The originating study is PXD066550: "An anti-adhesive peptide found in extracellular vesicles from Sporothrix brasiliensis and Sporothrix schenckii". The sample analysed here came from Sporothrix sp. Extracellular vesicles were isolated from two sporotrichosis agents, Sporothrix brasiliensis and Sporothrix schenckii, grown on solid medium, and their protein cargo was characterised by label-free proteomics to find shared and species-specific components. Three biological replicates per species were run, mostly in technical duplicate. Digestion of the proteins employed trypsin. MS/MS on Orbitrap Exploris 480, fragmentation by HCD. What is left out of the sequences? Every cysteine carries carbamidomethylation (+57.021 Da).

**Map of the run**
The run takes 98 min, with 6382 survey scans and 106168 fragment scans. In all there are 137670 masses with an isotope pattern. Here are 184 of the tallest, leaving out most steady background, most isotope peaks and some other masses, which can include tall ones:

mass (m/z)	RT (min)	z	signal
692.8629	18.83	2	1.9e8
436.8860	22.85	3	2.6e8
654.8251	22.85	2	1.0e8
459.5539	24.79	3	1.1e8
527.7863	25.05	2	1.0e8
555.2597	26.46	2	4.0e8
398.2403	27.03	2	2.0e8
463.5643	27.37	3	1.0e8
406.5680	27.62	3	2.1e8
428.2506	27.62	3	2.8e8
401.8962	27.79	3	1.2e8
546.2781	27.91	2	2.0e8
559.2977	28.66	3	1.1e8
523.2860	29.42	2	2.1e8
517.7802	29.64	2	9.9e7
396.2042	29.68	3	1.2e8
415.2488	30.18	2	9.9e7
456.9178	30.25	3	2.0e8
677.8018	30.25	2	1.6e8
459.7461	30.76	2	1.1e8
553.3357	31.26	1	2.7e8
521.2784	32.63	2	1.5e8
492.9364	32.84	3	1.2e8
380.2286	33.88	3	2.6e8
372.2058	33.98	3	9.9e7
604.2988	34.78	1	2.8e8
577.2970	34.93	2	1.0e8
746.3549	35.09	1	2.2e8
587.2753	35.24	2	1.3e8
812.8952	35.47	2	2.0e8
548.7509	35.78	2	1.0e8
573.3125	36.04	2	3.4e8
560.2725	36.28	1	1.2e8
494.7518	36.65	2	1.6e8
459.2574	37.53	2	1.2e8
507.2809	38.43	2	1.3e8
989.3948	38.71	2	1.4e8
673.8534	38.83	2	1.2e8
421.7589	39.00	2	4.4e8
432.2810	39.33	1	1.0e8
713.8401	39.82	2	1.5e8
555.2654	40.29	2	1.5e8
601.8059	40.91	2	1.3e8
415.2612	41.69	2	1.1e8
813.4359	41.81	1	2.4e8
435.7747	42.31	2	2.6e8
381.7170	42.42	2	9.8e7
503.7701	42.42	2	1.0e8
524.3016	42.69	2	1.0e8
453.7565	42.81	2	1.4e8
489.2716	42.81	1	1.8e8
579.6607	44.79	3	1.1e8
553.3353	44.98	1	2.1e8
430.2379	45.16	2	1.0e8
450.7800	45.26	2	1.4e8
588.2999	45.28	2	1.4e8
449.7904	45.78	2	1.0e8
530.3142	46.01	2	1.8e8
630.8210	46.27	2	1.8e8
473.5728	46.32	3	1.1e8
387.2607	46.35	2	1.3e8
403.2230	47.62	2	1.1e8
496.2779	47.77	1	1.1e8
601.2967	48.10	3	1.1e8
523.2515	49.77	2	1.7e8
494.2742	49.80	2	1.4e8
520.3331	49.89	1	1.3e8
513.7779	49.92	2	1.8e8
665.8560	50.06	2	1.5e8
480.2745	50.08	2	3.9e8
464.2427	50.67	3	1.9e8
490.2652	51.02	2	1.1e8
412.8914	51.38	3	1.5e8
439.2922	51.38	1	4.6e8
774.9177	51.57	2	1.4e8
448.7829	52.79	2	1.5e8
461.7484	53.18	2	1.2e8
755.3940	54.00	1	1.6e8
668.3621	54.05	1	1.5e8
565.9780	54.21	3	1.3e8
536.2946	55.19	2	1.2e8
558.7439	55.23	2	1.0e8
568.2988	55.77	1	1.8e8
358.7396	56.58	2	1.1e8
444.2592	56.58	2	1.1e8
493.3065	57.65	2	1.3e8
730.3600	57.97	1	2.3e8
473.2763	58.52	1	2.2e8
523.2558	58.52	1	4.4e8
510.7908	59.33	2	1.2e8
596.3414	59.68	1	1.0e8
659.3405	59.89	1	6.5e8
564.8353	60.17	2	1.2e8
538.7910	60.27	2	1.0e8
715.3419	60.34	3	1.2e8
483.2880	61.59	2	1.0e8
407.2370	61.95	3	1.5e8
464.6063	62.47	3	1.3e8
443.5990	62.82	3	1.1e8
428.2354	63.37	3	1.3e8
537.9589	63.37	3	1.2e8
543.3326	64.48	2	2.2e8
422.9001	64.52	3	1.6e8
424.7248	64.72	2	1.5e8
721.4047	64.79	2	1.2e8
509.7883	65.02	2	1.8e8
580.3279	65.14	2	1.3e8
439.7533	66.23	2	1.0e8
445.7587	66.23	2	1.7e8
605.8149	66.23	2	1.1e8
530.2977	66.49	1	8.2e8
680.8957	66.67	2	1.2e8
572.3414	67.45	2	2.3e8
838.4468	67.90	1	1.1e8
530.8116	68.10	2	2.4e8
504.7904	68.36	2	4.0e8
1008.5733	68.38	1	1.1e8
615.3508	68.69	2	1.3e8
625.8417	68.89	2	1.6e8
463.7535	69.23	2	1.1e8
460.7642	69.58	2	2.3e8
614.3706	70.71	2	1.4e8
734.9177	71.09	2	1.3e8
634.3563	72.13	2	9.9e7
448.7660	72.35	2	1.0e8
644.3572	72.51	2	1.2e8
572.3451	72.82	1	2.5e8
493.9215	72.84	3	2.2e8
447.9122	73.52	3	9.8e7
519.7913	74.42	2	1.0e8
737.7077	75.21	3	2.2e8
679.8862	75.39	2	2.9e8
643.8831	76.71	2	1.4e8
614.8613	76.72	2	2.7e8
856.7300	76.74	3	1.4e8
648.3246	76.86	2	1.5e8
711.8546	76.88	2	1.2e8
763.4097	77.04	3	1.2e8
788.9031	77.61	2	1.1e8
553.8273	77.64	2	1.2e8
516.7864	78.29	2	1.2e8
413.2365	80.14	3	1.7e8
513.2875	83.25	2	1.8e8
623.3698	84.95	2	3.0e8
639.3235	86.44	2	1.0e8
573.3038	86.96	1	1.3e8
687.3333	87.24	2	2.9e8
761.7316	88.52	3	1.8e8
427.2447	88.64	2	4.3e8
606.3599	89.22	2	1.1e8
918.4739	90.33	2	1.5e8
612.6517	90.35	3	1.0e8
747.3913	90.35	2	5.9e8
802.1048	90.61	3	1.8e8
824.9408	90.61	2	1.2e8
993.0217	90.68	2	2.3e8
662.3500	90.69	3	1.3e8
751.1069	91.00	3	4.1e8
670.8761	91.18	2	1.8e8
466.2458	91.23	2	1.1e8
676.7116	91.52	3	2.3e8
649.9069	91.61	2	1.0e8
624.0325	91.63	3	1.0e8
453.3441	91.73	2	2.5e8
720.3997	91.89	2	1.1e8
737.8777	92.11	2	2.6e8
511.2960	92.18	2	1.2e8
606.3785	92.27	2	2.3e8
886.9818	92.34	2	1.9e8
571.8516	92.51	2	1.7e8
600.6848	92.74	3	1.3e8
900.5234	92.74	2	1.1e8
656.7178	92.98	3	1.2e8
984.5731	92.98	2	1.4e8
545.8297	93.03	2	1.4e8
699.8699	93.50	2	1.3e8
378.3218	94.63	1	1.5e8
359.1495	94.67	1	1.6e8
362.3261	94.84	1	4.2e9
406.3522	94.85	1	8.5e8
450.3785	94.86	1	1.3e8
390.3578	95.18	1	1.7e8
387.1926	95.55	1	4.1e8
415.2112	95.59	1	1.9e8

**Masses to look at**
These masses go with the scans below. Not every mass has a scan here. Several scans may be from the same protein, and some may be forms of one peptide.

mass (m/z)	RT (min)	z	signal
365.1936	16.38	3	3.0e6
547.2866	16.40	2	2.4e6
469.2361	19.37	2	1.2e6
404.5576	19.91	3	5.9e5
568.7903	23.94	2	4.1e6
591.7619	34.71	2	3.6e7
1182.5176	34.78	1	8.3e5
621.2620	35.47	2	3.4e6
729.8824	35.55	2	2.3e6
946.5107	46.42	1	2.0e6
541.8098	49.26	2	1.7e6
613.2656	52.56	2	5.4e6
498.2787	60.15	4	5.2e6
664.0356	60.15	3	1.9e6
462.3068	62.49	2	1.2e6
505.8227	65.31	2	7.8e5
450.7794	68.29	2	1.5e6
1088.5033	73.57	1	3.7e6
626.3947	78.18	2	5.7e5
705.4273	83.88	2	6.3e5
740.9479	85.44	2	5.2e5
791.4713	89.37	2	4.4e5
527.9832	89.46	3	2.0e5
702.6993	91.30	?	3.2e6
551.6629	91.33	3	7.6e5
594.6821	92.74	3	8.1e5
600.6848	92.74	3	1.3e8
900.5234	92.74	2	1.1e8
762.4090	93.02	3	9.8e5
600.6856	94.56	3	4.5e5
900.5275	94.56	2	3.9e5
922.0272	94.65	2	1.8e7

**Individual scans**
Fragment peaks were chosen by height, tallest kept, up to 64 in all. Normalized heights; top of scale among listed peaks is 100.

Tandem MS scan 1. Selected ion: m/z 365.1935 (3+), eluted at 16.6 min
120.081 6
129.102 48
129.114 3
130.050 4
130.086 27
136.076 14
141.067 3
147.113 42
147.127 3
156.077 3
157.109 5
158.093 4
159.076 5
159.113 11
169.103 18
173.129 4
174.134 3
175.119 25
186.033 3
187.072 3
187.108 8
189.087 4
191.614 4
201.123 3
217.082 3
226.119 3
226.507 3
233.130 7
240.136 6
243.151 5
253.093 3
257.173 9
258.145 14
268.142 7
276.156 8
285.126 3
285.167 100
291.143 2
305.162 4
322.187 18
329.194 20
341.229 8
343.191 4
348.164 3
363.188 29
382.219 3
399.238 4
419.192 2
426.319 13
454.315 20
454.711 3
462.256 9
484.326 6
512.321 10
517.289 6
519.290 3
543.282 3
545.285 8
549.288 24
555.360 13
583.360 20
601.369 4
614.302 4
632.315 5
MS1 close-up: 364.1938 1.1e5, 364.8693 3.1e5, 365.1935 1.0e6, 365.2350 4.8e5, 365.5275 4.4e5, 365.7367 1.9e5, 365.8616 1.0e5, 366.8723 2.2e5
Interpretation: RQPYSVSEK (99%)
From: 60S ribosomal protein L4B (RPL4B, A0ABP0D1H4, Sporothrix eucalyptigena)
Assignments:
- 147.113: y1
- 276.156: y2
- 363.188: y3
- 462.256: y4
- 549.288: y5
- 285.167: b2
- 382.219: b3
- 191.614: b3++
- 545.285: b4
- 632.315: b5
- 129.102: y1-H2O
- 130.086: y1-NH3
- 258.145: y2-H2O
- 348.164: y6-NH3++
- 268.142: b2-NH3
- 614.302: b5-H2O
- 129.114: a1
- 257.173: a2
- 517.289: a4
- 159.113: SV-CO internal
- 187.108: SV internal
- 189.087: SE-CO internal
- 217.082: SE internal
- 226.119: QP internal
- 136.076: imm. Y

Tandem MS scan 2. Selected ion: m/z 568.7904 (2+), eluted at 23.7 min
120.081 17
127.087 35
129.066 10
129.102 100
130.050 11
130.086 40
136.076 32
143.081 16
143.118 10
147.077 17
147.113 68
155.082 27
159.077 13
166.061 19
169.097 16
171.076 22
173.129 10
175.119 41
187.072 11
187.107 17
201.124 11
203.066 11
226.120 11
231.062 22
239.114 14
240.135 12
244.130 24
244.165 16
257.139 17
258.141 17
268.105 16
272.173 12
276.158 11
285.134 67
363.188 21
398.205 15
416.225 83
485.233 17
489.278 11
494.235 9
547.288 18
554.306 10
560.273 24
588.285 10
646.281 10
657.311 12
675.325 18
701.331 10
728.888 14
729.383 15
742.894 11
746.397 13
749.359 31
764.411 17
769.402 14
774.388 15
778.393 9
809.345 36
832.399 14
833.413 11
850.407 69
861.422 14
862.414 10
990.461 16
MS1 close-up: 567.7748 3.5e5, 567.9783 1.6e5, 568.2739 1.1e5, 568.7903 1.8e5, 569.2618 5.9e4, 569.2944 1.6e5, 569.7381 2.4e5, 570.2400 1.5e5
Compared with scan 1, the neutral mass is about 43.01 Da heavier. Recurring here: scan 1's y1, y2 and y3. Shifted by that mass: scan 1's b4 to 588.285, b5 to 675.325.
Interpretation: [Carbamyl]-RQPYSVSEK (50%); else something unlisted (50%)
From: 60S ribosomal protein L4B (RPL4B, A0ABP0D1H4, Sporothrix eucalyptigena), if the peptide is right
Assignments:
- 147.113: y1
- 276.158: y2
- 363.188: y3
- 588.285: b4
- 675.325: b5
- 774.388: b6
- 861.422: b7
- 990.461: b8
- 129.102: y1-H2O
- 130.086: y1-NH3
- 258.141: y2-H2O
- 657.311: b5-H2O
- 746.397: a6
- 560.273: precursor-NH3++
- 136.076: imm. Y

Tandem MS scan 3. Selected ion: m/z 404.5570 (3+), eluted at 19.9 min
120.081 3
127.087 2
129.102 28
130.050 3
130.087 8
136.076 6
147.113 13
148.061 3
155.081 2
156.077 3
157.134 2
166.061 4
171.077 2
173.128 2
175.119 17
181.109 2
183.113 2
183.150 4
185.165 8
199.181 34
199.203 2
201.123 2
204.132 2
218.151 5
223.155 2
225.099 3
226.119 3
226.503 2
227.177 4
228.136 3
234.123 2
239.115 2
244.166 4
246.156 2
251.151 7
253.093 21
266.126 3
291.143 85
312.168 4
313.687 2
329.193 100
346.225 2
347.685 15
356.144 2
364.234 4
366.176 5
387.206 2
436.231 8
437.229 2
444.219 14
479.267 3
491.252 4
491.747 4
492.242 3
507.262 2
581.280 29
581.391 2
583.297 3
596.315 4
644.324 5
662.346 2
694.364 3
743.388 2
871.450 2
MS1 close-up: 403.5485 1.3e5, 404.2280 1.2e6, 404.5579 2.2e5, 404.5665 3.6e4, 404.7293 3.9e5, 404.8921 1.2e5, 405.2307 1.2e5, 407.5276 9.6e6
Interpretation: IVQQVHTGMAK (90%)
From: 60S ribosomal protein L4B (RPL4B, A0ABP0D1H4, Sporothrix eucalyptigena)
Assignments:
- 147.113: y1
- 218.151: y2
- 507.262: y5
- 644.324: y6
- 743.388: y7
- 871.450: y8
- 436.231: y8++
- 129.102: y1-H2O
- 130.087: y1-NH3
- 201.123: y2-NH3
- 491.252: y9-H2O++
- 491.747: y9-NH3++
- 185.165: a2

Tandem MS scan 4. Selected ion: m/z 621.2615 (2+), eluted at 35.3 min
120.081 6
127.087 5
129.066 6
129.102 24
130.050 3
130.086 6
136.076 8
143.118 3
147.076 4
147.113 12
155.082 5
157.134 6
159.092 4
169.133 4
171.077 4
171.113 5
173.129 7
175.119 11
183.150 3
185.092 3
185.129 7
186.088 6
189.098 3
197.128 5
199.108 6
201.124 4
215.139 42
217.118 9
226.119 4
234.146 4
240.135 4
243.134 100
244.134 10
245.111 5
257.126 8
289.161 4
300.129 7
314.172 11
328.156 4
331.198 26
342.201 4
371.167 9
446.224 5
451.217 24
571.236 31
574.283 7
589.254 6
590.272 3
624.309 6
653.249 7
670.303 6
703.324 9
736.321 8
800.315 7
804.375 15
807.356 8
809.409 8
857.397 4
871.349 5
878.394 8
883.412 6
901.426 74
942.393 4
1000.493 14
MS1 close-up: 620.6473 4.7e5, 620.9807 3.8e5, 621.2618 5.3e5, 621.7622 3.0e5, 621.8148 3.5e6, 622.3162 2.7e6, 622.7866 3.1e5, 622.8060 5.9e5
Interpretation: [Carbamyl]-AGQAAFGNM[Oxidation]CR (30%); else something unlisted (70%)
From: 60S ribosomal protein L4B (RPL4B, A0ABP0D1H4, Sporothrix eucalyptigena), if the peptide is right
Assignments:
- 175.119: y1
- 653.249: y5
- 800.315: y6
- 871.349: y7
- 942.393: y8
- 300.129: b3
- 371.167: b4
- 589.254: y5-CH4SO
- 736.321: y6-CH4SO
- 807.356: y7-CH4SO
- 878.394: y8-CH4SO
- 120.081: imm. F

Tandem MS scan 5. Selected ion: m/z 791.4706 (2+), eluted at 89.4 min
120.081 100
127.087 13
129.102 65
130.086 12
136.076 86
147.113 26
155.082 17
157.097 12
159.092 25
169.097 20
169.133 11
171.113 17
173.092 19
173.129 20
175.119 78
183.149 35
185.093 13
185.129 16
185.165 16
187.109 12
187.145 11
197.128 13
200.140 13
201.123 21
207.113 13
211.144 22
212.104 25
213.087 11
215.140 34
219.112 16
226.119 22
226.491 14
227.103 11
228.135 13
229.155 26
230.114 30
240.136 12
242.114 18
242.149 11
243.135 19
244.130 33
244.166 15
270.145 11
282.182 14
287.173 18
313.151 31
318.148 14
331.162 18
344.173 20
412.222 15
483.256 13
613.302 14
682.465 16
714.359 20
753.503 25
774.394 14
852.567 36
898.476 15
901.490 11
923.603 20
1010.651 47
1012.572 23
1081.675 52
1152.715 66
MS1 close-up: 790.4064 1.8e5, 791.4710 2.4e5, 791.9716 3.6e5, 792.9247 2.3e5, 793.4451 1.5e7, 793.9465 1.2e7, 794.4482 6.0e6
Interpretation: TASAVAASAVAPLLLAR (98%)
From: 60S ribosomal protein L4B (RPL4B, A0ABP0D1H4, Sporothrix eucalyptigena)
Assignments:
- 175.119: y1
- 682.465: y6
- 753.503: y7
- 852.567: y8
- 923.603: y9
- 1081.675: y11
- 1152.715: y12
- 173.092: b2
- 331.162: b4
- 155.082: b2-H2O
- 242.114: b3-H2O
- 313.151: b4-H2O
- 412.222: b5-H2O
- 483.256: b6-H2O
- 212.104: ASA-H2O internal
- 230.114: ASA internal
- 242.149: AVA internal
- 282.182: APL internal

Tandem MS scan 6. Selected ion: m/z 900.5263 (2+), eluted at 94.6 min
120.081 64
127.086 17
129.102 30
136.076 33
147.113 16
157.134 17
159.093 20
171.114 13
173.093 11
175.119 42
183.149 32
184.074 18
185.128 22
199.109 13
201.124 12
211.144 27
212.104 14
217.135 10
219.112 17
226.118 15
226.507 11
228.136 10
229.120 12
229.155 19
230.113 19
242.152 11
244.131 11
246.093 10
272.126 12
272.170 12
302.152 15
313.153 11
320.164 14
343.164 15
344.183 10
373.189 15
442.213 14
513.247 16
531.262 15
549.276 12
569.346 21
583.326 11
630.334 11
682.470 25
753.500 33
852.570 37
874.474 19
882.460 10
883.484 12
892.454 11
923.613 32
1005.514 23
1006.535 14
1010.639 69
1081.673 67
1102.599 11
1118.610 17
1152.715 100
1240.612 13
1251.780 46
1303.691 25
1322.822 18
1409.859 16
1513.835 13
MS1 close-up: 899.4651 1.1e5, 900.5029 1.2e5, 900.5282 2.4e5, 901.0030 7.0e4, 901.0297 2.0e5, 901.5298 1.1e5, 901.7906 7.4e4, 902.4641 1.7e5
Compared with scan 5, this peptide measures about 218.11 Da heavier. Shared peaks include that scan's y1, y6, y7, y8, y9, y11 and y12. Moved by the same mass: scan 5's b4 to 549.276 (b6 here).
Interpretation: FATASAVAASAVAPLLLAR (99%)
From: 60S ribosomal protein L4B (RPL4B, A0ABP0D1H4, Sporothrix eucalyptigena)
Assignments:
- 175.119: y1
- 682.470: y6
- 753.500: y7
- 852.570: y8
- 923.613: y9
- 1010.639: y10
- 1081.673: y11
- 1152.715: y12
- 1251.780: y13
- 1322.822: y14
- 1409.859: y15
- 219.112: b2
- 320.164: b3
- 549.276: b6
- 302.152: b3-H2O
- 373.189: b4-H2O
- 531.262: b6-H2O
- 630.334: b7-H2O
- 157.134: LA-CO internal
- 171.114: AV internal
- 173.093: AT internal
- 183.149: PL-CO internal
- 185.128: LA internal
- 211.144: PL internal
- 212.104: ASA-H2O internal
- 226.118: ATA-H2O internal
- 230.113: ASA internal
- 242.152: AVA internal
- 244.131: ATA internal
- 120.081: imm. F

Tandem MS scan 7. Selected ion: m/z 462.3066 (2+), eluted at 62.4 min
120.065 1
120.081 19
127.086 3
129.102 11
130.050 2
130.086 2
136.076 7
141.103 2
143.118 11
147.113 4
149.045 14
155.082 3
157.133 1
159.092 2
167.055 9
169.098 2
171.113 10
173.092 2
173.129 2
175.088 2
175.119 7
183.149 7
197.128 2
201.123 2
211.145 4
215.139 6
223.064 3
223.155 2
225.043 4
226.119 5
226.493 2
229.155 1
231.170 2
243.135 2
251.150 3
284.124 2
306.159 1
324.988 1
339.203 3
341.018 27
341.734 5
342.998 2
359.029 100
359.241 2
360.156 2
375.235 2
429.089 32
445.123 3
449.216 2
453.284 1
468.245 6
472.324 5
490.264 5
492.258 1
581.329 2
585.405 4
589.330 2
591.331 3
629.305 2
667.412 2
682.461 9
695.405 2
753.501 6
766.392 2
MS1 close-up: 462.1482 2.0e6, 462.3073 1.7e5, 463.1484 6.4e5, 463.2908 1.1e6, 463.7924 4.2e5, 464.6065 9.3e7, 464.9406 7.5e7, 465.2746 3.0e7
Relative to scan 5, this peptide measures about 658.33 Da lighter. Recurring here: that scan's y1, y6 and y7.
Interpretation: AVAPLLLAR (99%)
From: 60S ribosomal protein L4B (RPL4B, A0ABP0D1H4, Sporothrix eucalyptigena)
Assignments:
- 175.119: y1
- 359.241: y3
- 472.324: y4
- 585.405: y5
- 682.461: y6
- 341.734: y6++
- 753.501: y7
- 171.113: b2
- 339.203: b4
- 143.118: a2

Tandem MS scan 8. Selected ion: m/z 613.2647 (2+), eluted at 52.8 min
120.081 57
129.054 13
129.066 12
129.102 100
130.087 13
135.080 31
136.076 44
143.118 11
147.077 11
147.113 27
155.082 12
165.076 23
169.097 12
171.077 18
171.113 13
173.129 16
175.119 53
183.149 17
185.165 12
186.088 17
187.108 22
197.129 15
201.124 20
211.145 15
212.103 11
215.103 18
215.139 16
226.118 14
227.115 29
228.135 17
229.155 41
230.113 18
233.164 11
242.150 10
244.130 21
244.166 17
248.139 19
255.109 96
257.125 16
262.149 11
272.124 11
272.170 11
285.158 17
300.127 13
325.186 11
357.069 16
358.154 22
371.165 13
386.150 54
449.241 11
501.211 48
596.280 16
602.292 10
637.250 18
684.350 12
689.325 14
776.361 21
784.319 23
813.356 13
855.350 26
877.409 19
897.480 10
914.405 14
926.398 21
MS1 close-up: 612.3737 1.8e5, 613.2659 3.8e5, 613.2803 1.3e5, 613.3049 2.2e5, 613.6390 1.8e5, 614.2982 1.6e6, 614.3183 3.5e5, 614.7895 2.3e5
Interpretation: [Carbamyl]-AGQAAFGNMCR (55%); else something unlisted (45%)
From: 60S ribosomal protein L4B (RPL4B, A0ABP0D1H4, Sporothrix eucalyptigena), if the peptide is right
Assignments:
- 175.119: y1
- 637.250: y5
- 784.319: y6
- 855.350: y7
- 926.398: y8
- 300.127: b3
- 371.165: b4
- 120.081: imm. F

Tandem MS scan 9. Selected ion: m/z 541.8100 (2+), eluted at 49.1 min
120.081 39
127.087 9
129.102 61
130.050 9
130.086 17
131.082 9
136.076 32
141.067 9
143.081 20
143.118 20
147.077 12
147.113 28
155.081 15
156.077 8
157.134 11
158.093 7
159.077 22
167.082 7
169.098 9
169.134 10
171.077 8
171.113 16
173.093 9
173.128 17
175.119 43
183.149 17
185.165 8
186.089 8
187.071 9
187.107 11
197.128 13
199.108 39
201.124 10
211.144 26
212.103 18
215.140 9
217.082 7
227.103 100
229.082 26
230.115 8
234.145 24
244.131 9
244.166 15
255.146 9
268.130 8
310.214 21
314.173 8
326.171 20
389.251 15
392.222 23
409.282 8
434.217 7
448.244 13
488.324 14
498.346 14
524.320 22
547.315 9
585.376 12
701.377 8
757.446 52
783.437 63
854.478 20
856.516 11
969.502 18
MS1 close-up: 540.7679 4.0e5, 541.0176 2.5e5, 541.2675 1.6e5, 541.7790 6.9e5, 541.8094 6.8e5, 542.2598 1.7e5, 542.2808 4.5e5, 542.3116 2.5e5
Interpretation: PEVPLVVDSK (99%)
From: 60S ribosomal protein L4B (RPL4B, A0ABP0D1H4, Sporothrix eucalyptigena)
Assignments:
- 147.113: y1
- 234.145: y2
- 448.244: y4
- 547.315: y5
- 757.446: y7
- 856.516: y8
- 227.103: b2
- 326.171: b3
- 129.102: y1-H2O
- 130.086: y1-NH3
- 199.108: a2
- 310.214: VPL internal
- 314.173: VVD internal
- 409.282: VPLV internal

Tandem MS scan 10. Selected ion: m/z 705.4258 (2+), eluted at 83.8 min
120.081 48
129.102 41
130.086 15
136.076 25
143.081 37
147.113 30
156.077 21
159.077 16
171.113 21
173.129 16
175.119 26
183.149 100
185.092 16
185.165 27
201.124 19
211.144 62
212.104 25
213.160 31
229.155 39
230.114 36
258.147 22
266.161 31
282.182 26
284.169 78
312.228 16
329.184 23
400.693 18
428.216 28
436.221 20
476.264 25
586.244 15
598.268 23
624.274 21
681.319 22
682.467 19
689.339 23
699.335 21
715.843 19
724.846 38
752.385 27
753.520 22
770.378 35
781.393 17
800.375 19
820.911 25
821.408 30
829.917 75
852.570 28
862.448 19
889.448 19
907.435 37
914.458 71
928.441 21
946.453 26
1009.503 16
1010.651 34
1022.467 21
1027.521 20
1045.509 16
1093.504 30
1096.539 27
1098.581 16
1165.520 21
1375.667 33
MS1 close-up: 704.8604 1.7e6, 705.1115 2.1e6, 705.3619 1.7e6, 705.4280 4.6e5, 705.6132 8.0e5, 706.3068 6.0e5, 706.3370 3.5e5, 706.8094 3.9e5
Relative to scan 5, this peptide measures about 172.09 Da lighter. Shared peaks include scan 5's y1, y6 and y8. Shifted by that mass: that scan's b4 to 159.077 (b2 here).
Interpretation: SAVAASAVAPLLLAR (50%); else something unlisted (50%)
From: 60S ribosomal protein L4B (RPL4B, A0ABP0D1H4, Sporothrix eucalyptigena), if the peptide is right
Assignments:
- 175.119: y1
- 682.467: y6
- 852.570: y8
- 1010.651: y10
- 159.077: b2
- 258.147: b3
- 329.184: b4

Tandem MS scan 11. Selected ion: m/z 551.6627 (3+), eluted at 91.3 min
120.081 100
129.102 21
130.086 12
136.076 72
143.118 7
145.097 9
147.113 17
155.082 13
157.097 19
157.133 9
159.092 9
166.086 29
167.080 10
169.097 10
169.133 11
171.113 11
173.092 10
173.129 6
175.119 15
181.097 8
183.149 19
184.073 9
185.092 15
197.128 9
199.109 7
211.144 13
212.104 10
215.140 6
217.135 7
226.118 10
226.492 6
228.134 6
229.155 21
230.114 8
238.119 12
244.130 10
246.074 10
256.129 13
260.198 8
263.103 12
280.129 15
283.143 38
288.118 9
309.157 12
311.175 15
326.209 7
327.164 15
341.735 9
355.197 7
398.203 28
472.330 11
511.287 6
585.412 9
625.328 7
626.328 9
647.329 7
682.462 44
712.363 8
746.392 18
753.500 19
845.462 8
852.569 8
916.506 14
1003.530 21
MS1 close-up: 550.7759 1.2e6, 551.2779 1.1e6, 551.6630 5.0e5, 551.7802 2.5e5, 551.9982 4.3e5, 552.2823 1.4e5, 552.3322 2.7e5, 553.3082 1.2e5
Against scan 5, the neutral mass is about 71.04 Da heavier. Recurring here: scan 5's y1, y6, y7 and y8. Shifted by that mass: that scan's b2 to 244.130 (b3 here).
Interpretation: ATASAVAASAVAPLLLAR (90%)
From: 60S ribosomal protein L4B (RPL4B, A0ABP0D1H4, Sporothrix eucalyptigena)
Assignments:
- 175.119: y1
- 472.330: y4
- 585.412: y5
- 682.462: y6
- 341.735: y6++
- 753.500: y7
- 852.569: y8
- 173.092: b2
- 244.130: b3
- 155.082: b2-H2O
- 226.118: b3-H2O
- 625.328: b8-H2O
- 712.363: b9-H2O
- 145.097: a2

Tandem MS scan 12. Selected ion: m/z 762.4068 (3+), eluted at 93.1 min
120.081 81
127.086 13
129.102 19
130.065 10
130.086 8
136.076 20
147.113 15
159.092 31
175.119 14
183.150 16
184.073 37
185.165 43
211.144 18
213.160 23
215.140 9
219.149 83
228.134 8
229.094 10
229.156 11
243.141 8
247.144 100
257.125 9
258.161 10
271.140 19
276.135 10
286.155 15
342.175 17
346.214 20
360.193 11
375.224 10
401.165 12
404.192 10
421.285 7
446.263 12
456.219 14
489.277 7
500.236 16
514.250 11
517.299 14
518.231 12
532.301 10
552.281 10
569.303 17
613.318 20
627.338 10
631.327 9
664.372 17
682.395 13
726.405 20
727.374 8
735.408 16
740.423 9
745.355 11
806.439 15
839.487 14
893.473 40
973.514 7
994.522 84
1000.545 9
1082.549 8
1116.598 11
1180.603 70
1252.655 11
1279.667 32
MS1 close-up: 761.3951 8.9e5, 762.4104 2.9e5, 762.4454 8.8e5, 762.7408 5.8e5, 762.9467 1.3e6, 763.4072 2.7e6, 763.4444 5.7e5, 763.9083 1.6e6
Interpretation: APGGHLGRFIVWTSAAFAALDK (90%)
From: a variant or close relative of 60S ribosomal protein L4B (RPL4B, A0ABP0D1H4, Sporothrix eucalyptigena)
Assignments:
- 147.113: y1
- 375.224: y3
- 446.263: y4
- 517.299: y5
- 664.372: y6
- 735.408: y7
- 806.439: y8
- 994.522: y10
- 1180.603: y11
- 1279.667: y12
- 893.473: b9
- 129.102: y1-H2O
- 130.086: y1-NH3
- 631.327: y12-H2O++
- 120.081: imm. F
- 159.092: imm. W

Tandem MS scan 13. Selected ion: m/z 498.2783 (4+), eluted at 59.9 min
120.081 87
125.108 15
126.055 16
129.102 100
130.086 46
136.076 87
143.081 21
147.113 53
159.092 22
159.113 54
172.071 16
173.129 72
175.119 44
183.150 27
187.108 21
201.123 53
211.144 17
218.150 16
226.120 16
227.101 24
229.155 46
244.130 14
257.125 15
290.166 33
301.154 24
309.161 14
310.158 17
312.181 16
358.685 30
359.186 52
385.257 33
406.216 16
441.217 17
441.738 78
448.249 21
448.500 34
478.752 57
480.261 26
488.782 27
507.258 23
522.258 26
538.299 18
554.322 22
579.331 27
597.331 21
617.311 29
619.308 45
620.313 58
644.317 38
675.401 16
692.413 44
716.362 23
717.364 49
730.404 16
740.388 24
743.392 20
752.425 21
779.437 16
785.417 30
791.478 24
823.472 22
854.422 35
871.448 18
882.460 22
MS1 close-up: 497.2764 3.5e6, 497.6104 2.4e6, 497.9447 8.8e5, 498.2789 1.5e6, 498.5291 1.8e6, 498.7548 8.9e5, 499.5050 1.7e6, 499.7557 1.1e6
Compared with scan 3, this peptide measures about 778.43 Da heavier. The peaks in common include that scan's y1, y2, y5, y6, y7 and y8.
Interpretation: LSPIRPDIVQQVHTGMAK (99%)
From: a variant or close relative of 60S ribosomal protein L4B (RPL4B, A0ABP0D1H4, Sporothrix eucalyptigena)
Assignments:
- 147.113: y1
- 218.150: y2
- 406.216: y4
- 507.258: y5
- 644.317: y6
- 743.392: y7
- 871.448: y8
- 597.331: y16+++
- 448.249: y16++++
- 201.123: b2
- 779.437: b7
- 129.102: y1-H2O
- 130.086: y1-NH3
- 854.422: y8-NH3
- 173.129: a2
- 692.413: PIRPDI internal
- 448.500: y16++++ isotope

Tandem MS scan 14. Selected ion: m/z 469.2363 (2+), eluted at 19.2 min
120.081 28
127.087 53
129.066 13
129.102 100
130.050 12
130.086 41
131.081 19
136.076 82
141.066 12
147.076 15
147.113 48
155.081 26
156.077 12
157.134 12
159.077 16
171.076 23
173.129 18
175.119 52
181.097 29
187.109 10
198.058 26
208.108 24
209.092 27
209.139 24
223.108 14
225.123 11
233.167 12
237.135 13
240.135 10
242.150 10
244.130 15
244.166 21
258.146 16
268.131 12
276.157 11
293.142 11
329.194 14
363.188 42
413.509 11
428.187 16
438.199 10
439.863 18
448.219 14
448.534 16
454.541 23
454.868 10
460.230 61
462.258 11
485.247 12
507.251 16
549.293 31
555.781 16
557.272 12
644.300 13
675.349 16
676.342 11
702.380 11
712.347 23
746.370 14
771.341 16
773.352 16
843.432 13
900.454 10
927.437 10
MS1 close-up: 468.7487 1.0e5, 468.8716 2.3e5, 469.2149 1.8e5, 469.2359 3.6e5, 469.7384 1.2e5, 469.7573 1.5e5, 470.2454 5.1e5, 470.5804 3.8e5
Against scan 1, the neutral mass is about 156.10 Da lighter. Shared peaks include that scan's y1, y2, y3, y4 and y5.
Interpretation: QPYSVSEK (99%)
From: 60S ribosomal protein L4B (RPL4B, A0ABP0D1H4, Sporothrix eucalyptigena)
Assignments:
- 147.113: y1
- 276.157: y2
- 363.188: y3
- 462.258: y4
- 549.293: y5
- 712.347: y6
- 129.102: y1-H2O
- 130.086: y1-NH3
- 258.146: y2-H2O
- 208.108: b2-H2O
- 209.092: b2-NH3
- 557.272: b5-H2O
- 644.300: b6-H2O
- 773.352: b7-H2O
- 460.230: precursor-H2O++
- 136.076: imm. Y

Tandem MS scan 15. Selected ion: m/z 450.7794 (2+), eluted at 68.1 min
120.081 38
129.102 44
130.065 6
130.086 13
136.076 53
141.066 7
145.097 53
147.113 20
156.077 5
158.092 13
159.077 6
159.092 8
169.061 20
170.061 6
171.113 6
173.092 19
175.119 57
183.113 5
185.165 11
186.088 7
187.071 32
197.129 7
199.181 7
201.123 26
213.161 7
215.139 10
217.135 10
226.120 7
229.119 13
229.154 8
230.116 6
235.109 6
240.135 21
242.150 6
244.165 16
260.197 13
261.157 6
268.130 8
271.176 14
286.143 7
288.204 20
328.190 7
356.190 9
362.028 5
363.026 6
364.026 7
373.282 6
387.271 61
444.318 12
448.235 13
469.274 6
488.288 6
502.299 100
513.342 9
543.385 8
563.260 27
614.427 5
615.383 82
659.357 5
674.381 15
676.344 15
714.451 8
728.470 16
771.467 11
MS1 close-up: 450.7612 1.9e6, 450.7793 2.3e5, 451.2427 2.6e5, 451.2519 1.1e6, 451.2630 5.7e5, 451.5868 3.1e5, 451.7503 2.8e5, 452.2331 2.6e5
Interpretation: TANAVALLK (99%)
From: 60S ribosomal protein L4B (RPL4B, A0ABP0D1H4, Sporothrix eucalyptigena)
Assignments:
- 147.113: y1
- 260.197: y2
- 373.282: y3
- 444.318: y4
- 543.385: y5
- 614.427: y6
- 728.470: y7
- 173.092: b2
- 129.102: y1-H2O
- 130.086: y1-NH3
- 145.097: a2
Probable second peptide in the scan: EGVLDVLR, 2+, precursor 450.76. Ions: y1 175.119, b2 187.071, y2 288.204, y3 387.271, y4 502.299, y5 615.383, y6 714.451

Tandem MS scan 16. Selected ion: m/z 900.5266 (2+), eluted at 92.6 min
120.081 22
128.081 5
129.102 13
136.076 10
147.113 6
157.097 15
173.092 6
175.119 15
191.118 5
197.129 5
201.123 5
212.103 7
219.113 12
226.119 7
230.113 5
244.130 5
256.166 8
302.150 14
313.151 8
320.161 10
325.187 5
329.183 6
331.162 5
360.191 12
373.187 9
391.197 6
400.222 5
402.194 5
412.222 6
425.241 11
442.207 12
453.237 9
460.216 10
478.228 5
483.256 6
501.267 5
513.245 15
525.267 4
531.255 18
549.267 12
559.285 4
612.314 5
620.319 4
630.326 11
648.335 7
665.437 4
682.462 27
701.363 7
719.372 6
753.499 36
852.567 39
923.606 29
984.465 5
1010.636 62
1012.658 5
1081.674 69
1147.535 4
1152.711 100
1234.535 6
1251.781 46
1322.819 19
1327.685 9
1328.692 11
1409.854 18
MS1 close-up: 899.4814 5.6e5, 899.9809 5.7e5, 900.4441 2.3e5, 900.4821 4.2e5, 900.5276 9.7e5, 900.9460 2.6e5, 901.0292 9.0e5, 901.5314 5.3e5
Same precursor as scan 6, but 2 min earlier. Shared peaks include scan 6's y8, y9, y10, y11, y12, y13, y14 and y15.
Interpretation: FATASAVAASAVAPLLLAR (99%)
From: 60S ribosomal protein L4B (RPL4B, A0ABP0D1H4, Sporothrix eucalyptigena)
Assignments:
- 175.119: y1
- 682.462: y6
- 753.499: y7
- 852.567: y8
- 923.606: y9
- 1010.636: y10
- 1081.674: y11
- 1152.711: y12
- 1251.781: y13
- 1322.819: y14
- 1409.854: y15
- 219.113: b2
- 320.161: b3
- 391.197: b4
- 478.228: b5
- 549.267: b6
- 648.335: b7
- 719.372: b8
- 665.437: y6-NH3
- 302.150: b3-H2O
- 373.187: b4-H2O
- 460.216: b5-H2O
- 531.255: b6-H2O
- 630.326: b7-H2O
- 701.363: b8-H2O
- 191.118: a2
- 173.092: AT internal
- 212.103: ASA-H2O internal
- 226.119: ATA-H2O internal
- 230.113: ASA internal
- 244.130: ATA internal
- 329.183: ASAV internal
- 331.162: ATAS internal
- 120.081: imm. F

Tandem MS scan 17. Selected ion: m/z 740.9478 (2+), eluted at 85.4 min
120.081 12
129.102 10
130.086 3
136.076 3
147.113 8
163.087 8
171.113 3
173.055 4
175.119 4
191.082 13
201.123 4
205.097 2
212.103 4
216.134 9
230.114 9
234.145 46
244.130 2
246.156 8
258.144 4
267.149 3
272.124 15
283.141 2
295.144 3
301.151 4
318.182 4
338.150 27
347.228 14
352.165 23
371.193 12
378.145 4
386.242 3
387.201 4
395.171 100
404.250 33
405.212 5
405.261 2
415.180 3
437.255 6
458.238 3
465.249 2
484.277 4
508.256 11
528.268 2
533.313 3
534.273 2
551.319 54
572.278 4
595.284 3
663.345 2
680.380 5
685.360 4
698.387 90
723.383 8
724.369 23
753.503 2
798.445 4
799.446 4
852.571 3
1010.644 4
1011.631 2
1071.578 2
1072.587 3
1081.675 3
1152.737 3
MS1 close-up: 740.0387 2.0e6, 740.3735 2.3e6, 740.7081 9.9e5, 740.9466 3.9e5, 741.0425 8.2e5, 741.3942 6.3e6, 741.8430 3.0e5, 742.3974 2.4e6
Compared with scan 5, the neutral mass is about 101.05 Da lighter. The peaks in common include that scan's y1, y7, y8 and y11. Shifted by that mass: scan 5's b4 to 230.114 (b3 here).
Interpretation: ASAVAASAVAPLLLAR (50%); else something unlisted (50%)
From: 60S ribosomal protein L4B (RPL4B, A0ABP0D1H4, Sporothrix eucalyptigena), if the peptide is right
Assignments:
- 175.119: y1
- 246.156: y2
- 753.503: y7
- 852.571: y8
- 1010.644: y10
- 1081.675: y11
- 230.114: b3
- 799.446: b10
- 212.103: b3-H2O

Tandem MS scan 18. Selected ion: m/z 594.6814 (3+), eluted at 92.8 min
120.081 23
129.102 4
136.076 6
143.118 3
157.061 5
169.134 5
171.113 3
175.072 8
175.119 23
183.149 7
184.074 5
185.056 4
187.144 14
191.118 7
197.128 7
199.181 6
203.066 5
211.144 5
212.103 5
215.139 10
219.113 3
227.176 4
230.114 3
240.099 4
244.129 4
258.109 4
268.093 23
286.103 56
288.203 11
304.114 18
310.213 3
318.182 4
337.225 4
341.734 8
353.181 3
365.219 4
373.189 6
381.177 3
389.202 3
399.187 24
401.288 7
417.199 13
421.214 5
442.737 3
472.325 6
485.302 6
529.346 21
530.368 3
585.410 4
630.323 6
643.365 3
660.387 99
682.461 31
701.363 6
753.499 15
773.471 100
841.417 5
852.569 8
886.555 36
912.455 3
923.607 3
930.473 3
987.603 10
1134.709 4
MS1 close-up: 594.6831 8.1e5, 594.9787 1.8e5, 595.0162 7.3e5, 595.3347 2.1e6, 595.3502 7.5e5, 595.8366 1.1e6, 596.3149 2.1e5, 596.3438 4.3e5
Against scan 6, this peptide measures about 18.02 Da lighter. Shared peaks include scan 6's b2, y1, y6, y7, y8 and y9.
Interpretation: FAT[Dehydrated]ASAVAASAVAPLLLAR (65%); else FATAS[Dehydrated]AVAASAVAPLLLAR (10%); else FATASAVAAS[Dehydrated]AVAPLLLAR (5%); else something unlisted (20%)
Same sequence; the site is what is uncertain.
From: 60S ribosomal protein L4B (RPL4B, A0ABP0D1H4, Sporothrix eucalyptigena), if the peptide is right
Assignments, assuming the first:
- 175.119: y1
- 472.325: y4
- 585.410: y5
- 682.461: y6
- 341.734: y6++
- 753.499: y7
- 852.569: y8
- 923.607: y9
- 219.113: b2
- 373.189: b4
- 630.323: b7
- 701.363: b8
- 930.473: b11
- 1134.709: y12-H2O
- 841.417: b10-H2O
- 912.455: b11-H2O
- 191.118: a2
- 212.103: ASA-H2O internal
- 230.114: ASA internal
- 120.081: imm. F

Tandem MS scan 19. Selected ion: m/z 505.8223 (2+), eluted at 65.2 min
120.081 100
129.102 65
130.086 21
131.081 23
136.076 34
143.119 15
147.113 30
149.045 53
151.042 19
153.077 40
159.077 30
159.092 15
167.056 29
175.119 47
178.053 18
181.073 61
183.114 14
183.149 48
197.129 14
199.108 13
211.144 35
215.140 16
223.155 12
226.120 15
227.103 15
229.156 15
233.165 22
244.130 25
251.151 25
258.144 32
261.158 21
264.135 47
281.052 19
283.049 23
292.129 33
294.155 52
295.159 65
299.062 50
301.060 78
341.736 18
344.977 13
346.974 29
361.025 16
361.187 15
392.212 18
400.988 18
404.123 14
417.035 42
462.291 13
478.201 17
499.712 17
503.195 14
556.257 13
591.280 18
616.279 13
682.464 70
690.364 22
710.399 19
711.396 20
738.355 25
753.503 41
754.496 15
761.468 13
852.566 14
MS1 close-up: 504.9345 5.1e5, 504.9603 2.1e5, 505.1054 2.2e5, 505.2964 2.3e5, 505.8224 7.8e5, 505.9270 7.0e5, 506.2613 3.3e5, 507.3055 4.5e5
Compared with scan 7, the neutral mass is about 87.03 Da heavier. Recurring here: that scan's y1, y6, y6++ and y7. Shifted by that mass: that scan's b2 to 258.144 (b3 here).
Interpretation: SAVAPLLLAR (55%); else something unlisted (45%)
From: 60S ribosomal protein L4B (RPL4B, A0ABP0D1H4, Sporothrix eucalyptigena), if the peptide is right
Assignments:
- 175.119: y1
- 682.464: y6
- 341.736: y6++
- 753.503: y7
- 852.566: y8
- 159.077: b2
- 258.144: b3
- 131.081: a2

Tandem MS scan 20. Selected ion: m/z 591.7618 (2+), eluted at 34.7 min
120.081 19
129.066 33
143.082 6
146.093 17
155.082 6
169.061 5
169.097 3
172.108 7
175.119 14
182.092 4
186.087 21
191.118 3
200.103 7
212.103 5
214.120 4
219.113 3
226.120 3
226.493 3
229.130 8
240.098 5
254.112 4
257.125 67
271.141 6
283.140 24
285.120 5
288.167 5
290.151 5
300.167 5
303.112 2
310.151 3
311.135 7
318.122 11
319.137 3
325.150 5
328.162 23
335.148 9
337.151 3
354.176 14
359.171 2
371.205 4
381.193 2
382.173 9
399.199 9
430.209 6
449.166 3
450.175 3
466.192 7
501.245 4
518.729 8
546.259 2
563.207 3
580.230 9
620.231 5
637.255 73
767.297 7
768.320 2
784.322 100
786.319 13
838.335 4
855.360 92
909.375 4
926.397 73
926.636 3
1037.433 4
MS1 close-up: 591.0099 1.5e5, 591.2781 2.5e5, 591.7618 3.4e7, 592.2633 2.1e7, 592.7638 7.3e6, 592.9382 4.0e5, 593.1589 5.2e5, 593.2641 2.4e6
Interpretation: AGQAAFGNMCR (99%)
From: 60S ribosomal protein L4B (RPL4B, A0ABP0D1H4, Sporothrix eucalyptigena)
Assignments:
- 175.119: y1
- 335.148: y2
- 466.192: y3
- 580.230: y4
- 637.255: y5
- 784.322: y6
- 855.360: y7
- 926.397: y8
- 129.066: b2
- 257.125: b3
- 328.162: b4
- 399.199: b5
- 318.122: y2-NH3
- 449.166: y3-NH3
- 563.207: y4-NH3
- 620.231: y5-NH3
- 767.297: y6-NH3
- 838.335: y7-NH3
- 909.375: y8-NH3
- 1037.433: y9-NH3
- 240.098: b3-NH3
- 310.151: b4-H2O
- 311.135: b4-NH3
- 381.193: b5-H2O
- 382.173: b5-NH3
- 229.130: a3
- 300.167: a4
- 371.205: a5
- 143.082: AA internal
- 172.108: QA-CO internal
- 186.087: GQ internal
- 191.118: AF-CO internal
- 200.103: QA internal
- 219.113: AF internal
- 271.141: QAA internal
- 290.151: AAF internal
- 303.112: GNM internal
- 120.081: imm. F

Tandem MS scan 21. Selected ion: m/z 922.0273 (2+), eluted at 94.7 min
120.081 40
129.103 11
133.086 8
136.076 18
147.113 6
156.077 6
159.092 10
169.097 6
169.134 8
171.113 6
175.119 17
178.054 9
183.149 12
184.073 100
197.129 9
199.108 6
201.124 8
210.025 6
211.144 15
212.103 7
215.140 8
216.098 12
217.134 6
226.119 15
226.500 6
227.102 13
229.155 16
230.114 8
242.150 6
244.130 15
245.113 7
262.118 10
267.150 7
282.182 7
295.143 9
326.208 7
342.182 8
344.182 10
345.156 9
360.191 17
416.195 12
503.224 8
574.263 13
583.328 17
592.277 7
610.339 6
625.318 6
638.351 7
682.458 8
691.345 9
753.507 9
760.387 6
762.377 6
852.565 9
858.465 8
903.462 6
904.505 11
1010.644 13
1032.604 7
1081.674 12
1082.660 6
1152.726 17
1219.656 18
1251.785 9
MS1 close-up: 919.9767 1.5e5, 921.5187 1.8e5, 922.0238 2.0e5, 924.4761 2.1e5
Relative to scan 16, this peptide measures about 43.00 Da heavier. Shared peaks include scan 16's y1, y6, y7, y8, y10, y11, y12 and y13. Shifted by that mass: that scan's b2 to 262.118, b6 to 592.277, b7 to 691.345, b8 to 762.377.
Interpretation: [Carbamyl]-FATASAVAASAVAPLLLAR (80%); else something unlisted (20%)
From: 60S ribosomal protein L4B (RPL4B, A0ABP0D1H4, Sporothrix eucalyptigena), if the peptide is right
Assignments:
- 175.119: y1
- 682.458: y6
- 753.507: y7
- 852.565: y8
- 1010.644: y10
- 1081.674: y11
- 1152.726: y12
- 1251.785: y13
- 262.118: b2
- 592.277: b6
- 691.345: b7
- 762.377: b8
- 345.156: b3-H2O
- 416.195: b4-H2O
- 503.224: b5-H2O
- 574.263: b6-H2O
- 212.103: ASA-H2O internal
- 226.119: ATA-H2O internal
- 230.114: ASA internal
- 242.150: AVA internal
- 244.130: ATA internal
- 282.182: APL internal
- 120.081: imm. F

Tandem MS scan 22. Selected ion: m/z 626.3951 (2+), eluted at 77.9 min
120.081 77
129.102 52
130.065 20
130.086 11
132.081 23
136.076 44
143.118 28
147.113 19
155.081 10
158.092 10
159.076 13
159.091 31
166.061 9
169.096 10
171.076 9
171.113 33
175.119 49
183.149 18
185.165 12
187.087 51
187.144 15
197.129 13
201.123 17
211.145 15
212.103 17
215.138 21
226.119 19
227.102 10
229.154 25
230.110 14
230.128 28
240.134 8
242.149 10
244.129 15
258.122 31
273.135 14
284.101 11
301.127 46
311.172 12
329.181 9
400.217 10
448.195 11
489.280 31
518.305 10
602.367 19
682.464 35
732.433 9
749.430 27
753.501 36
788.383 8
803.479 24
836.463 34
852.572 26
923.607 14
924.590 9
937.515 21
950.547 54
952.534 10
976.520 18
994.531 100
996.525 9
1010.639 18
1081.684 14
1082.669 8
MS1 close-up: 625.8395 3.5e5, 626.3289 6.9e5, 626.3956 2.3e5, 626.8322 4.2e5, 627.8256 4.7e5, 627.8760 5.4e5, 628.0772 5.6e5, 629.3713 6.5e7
Relative to scan 7, this peptide measures about 328.18 Da heavier. Recurring here: that scan's y1, y6 and y7.
Interpretation: VAASAVAPLLLAR (99%)
From: 60S ribosomal protein L4B (RPL4B, A0ABP0D1H4, Sporothrix eucalyptigena)
Assignments:
- 175.119: y1
- 682.464: y6
- 753.501: y7
- 852.572: y8
- 923.607: y9
- 1010.639: y10
- 1081.684: y11
- 171.113: b2
- 242.149: b3
- 329.181: b4
- 400.217: b5
- 158.092: y1-NH3
- 311.172: b4-H2O
- 143.118: a2

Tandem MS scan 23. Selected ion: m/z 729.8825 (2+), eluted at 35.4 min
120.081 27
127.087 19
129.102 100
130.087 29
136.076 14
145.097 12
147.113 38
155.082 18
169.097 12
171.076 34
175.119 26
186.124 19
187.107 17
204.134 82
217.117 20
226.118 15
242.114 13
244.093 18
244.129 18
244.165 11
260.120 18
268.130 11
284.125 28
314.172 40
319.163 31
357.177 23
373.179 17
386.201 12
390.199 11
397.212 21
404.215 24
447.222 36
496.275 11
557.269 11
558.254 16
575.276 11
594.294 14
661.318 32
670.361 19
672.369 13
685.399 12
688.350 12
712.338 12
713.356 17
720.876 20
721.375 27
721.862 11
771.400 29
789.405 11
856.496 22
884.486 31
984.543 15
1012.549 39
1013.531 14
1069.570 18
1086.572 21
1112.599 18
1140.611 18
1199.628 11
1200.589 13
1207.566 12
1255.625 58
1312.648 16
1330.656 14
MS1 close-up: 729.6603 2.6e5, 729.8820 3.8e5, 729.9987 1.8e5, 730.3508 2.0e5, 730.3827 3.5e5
Interpretation: [Acetyl]-SSRPTVTIQGADGK (99%)
From: 60S ribosomal protein L4B (RPL4B, A0ABP0D1H4, Sporothrix eucalyptigena)
Assignments:
- 147.113: y1
- 204.134: y2
- 319.163: y3
- 390.199: y4
- 447.222: y5
- 575.276: y6
- 688.350: y7
- 789.405: y8
- 1086.572: y11
- 373.179: b3
- 670.361: b6
- 771.400: b7
- 386.201: b7++
- 884.486: b8
- 1012.549: b9
- 1069.570: b10
- 1140.611: b11
- 1255.625: b12
- 1312.648: b13
- 129.102: y1-H2O
- 130.087: y1-NH3
- 186.124: y2-H2O
- 187.107: y2-NH3
- 557.269: y6-H2O
- 558.254: y6-NH3
- 984.543: a9
- 1112.599: a11
- 720.876: precursor-H2O++
- 721.375: precursor-NH3++
- 244.093: GAD internal

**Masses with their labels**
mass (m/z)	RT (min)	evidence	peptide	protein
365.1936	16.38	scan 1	RQPYSVSEK	RPL4B
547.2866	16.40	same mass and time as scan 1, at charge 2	RQPYSVSEK	RPL4B
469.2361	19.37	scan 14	QPYSVSEK	RPL4B
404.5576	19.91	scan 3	IVQQVHTGMAK	RPL4B
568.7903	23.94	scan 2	[Carbamyl]-RQPYSVSEK (uncertain)	RPL4B, if the peptide is right
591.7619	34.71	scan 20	AGQAAFGNMCR	RPL4B
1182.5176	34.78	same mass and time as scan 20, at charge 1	AGQAAFGNMCR	RPL4B
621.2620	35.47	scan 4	[Carbamyl]-AGQAAFGNM[Oxidation]CR (only a guess)	RPL4B, if the peptide is right
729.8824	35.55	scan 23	[Acetyl]-SSRPTVTIQGADGK	RPL4B
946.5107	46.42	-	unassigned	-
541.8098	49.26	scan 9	PEVPLVVDSK	RPL4B
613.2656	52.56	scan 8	[Carbamyl]-AGQAAFGNMCR (uncertain)	RPL4B, if the peptide is right
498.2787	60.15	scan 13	LSPIRPDIVQQVHTGMAK	a variant or close relative of RPL4B
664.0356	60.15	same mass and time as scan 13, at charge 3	LSPIRPDIVQQVHTGMAK	a variant or close relative of RPL4B
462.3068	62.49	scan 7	AVAPLLLAR	RPL4B
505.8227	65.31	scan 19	SAVAPLLLAR (uncertain)	RPL4B, if the peptide is right
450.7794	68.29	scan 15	TANAVALLK	RPL4B
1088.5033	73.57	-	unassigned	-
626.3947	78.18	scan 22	VAASAVAPLLLAR	RPL4B
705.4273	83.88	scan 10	SAVAASAVAPLLLAR (uncertain)	RPL4B, if the peptide is right
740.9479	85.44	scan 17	ASAVAASAVAPLLLAR (uncertain)	RPL4B, if the peptide is right
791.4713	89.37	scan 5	TASAVAASAVAPLLLAR	RPL4B
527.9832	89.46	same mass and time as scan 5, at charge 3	TASAVAASAVAPLLLAR	RPL4B
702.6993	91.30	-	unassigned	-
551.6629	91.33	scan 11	ATASAVAASAVAPLLLAR	RPL4B
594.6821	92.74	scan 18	FAT[Dehydrated]ASAVAASAVAPLLLAR (uncertain)	RPL4B, if the peptide is right
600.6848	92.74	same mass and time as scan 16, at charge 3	FATASAVAASAVAPLLLAR	RPL4B
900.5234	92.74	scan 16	FATASAVAASAVAPLLLAR	RPL4B
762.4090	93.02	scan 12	APGGHLGRFIVWTSAAFAALDK	a variant or close relative of RPL4B
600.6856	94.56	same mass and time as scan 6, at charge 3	FATASAVAASAVAPLLLAR	RPL4B
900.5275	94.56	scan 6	FATASAVAASAVAPLLLAR	RPL4B
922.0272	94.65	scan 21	[Carbamyl]-FATASAVAASAVAPLLLAR (uncertain)	RPL4B, if the peptide is right

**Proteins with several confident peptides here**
- Scans 1, 3, 5, 6, 7, 9, 11, 12, 13, 14, 15, 16, 20, 22 and 23: 14 peptides of 60S ribosomal protein L4B (RPL4B, A0ABP0D1H4, Sporothrix eucalyptigena) or of its close relatives. Scans 2, 4, 8, 10, 17, 18, 19 and 21 may belong here too.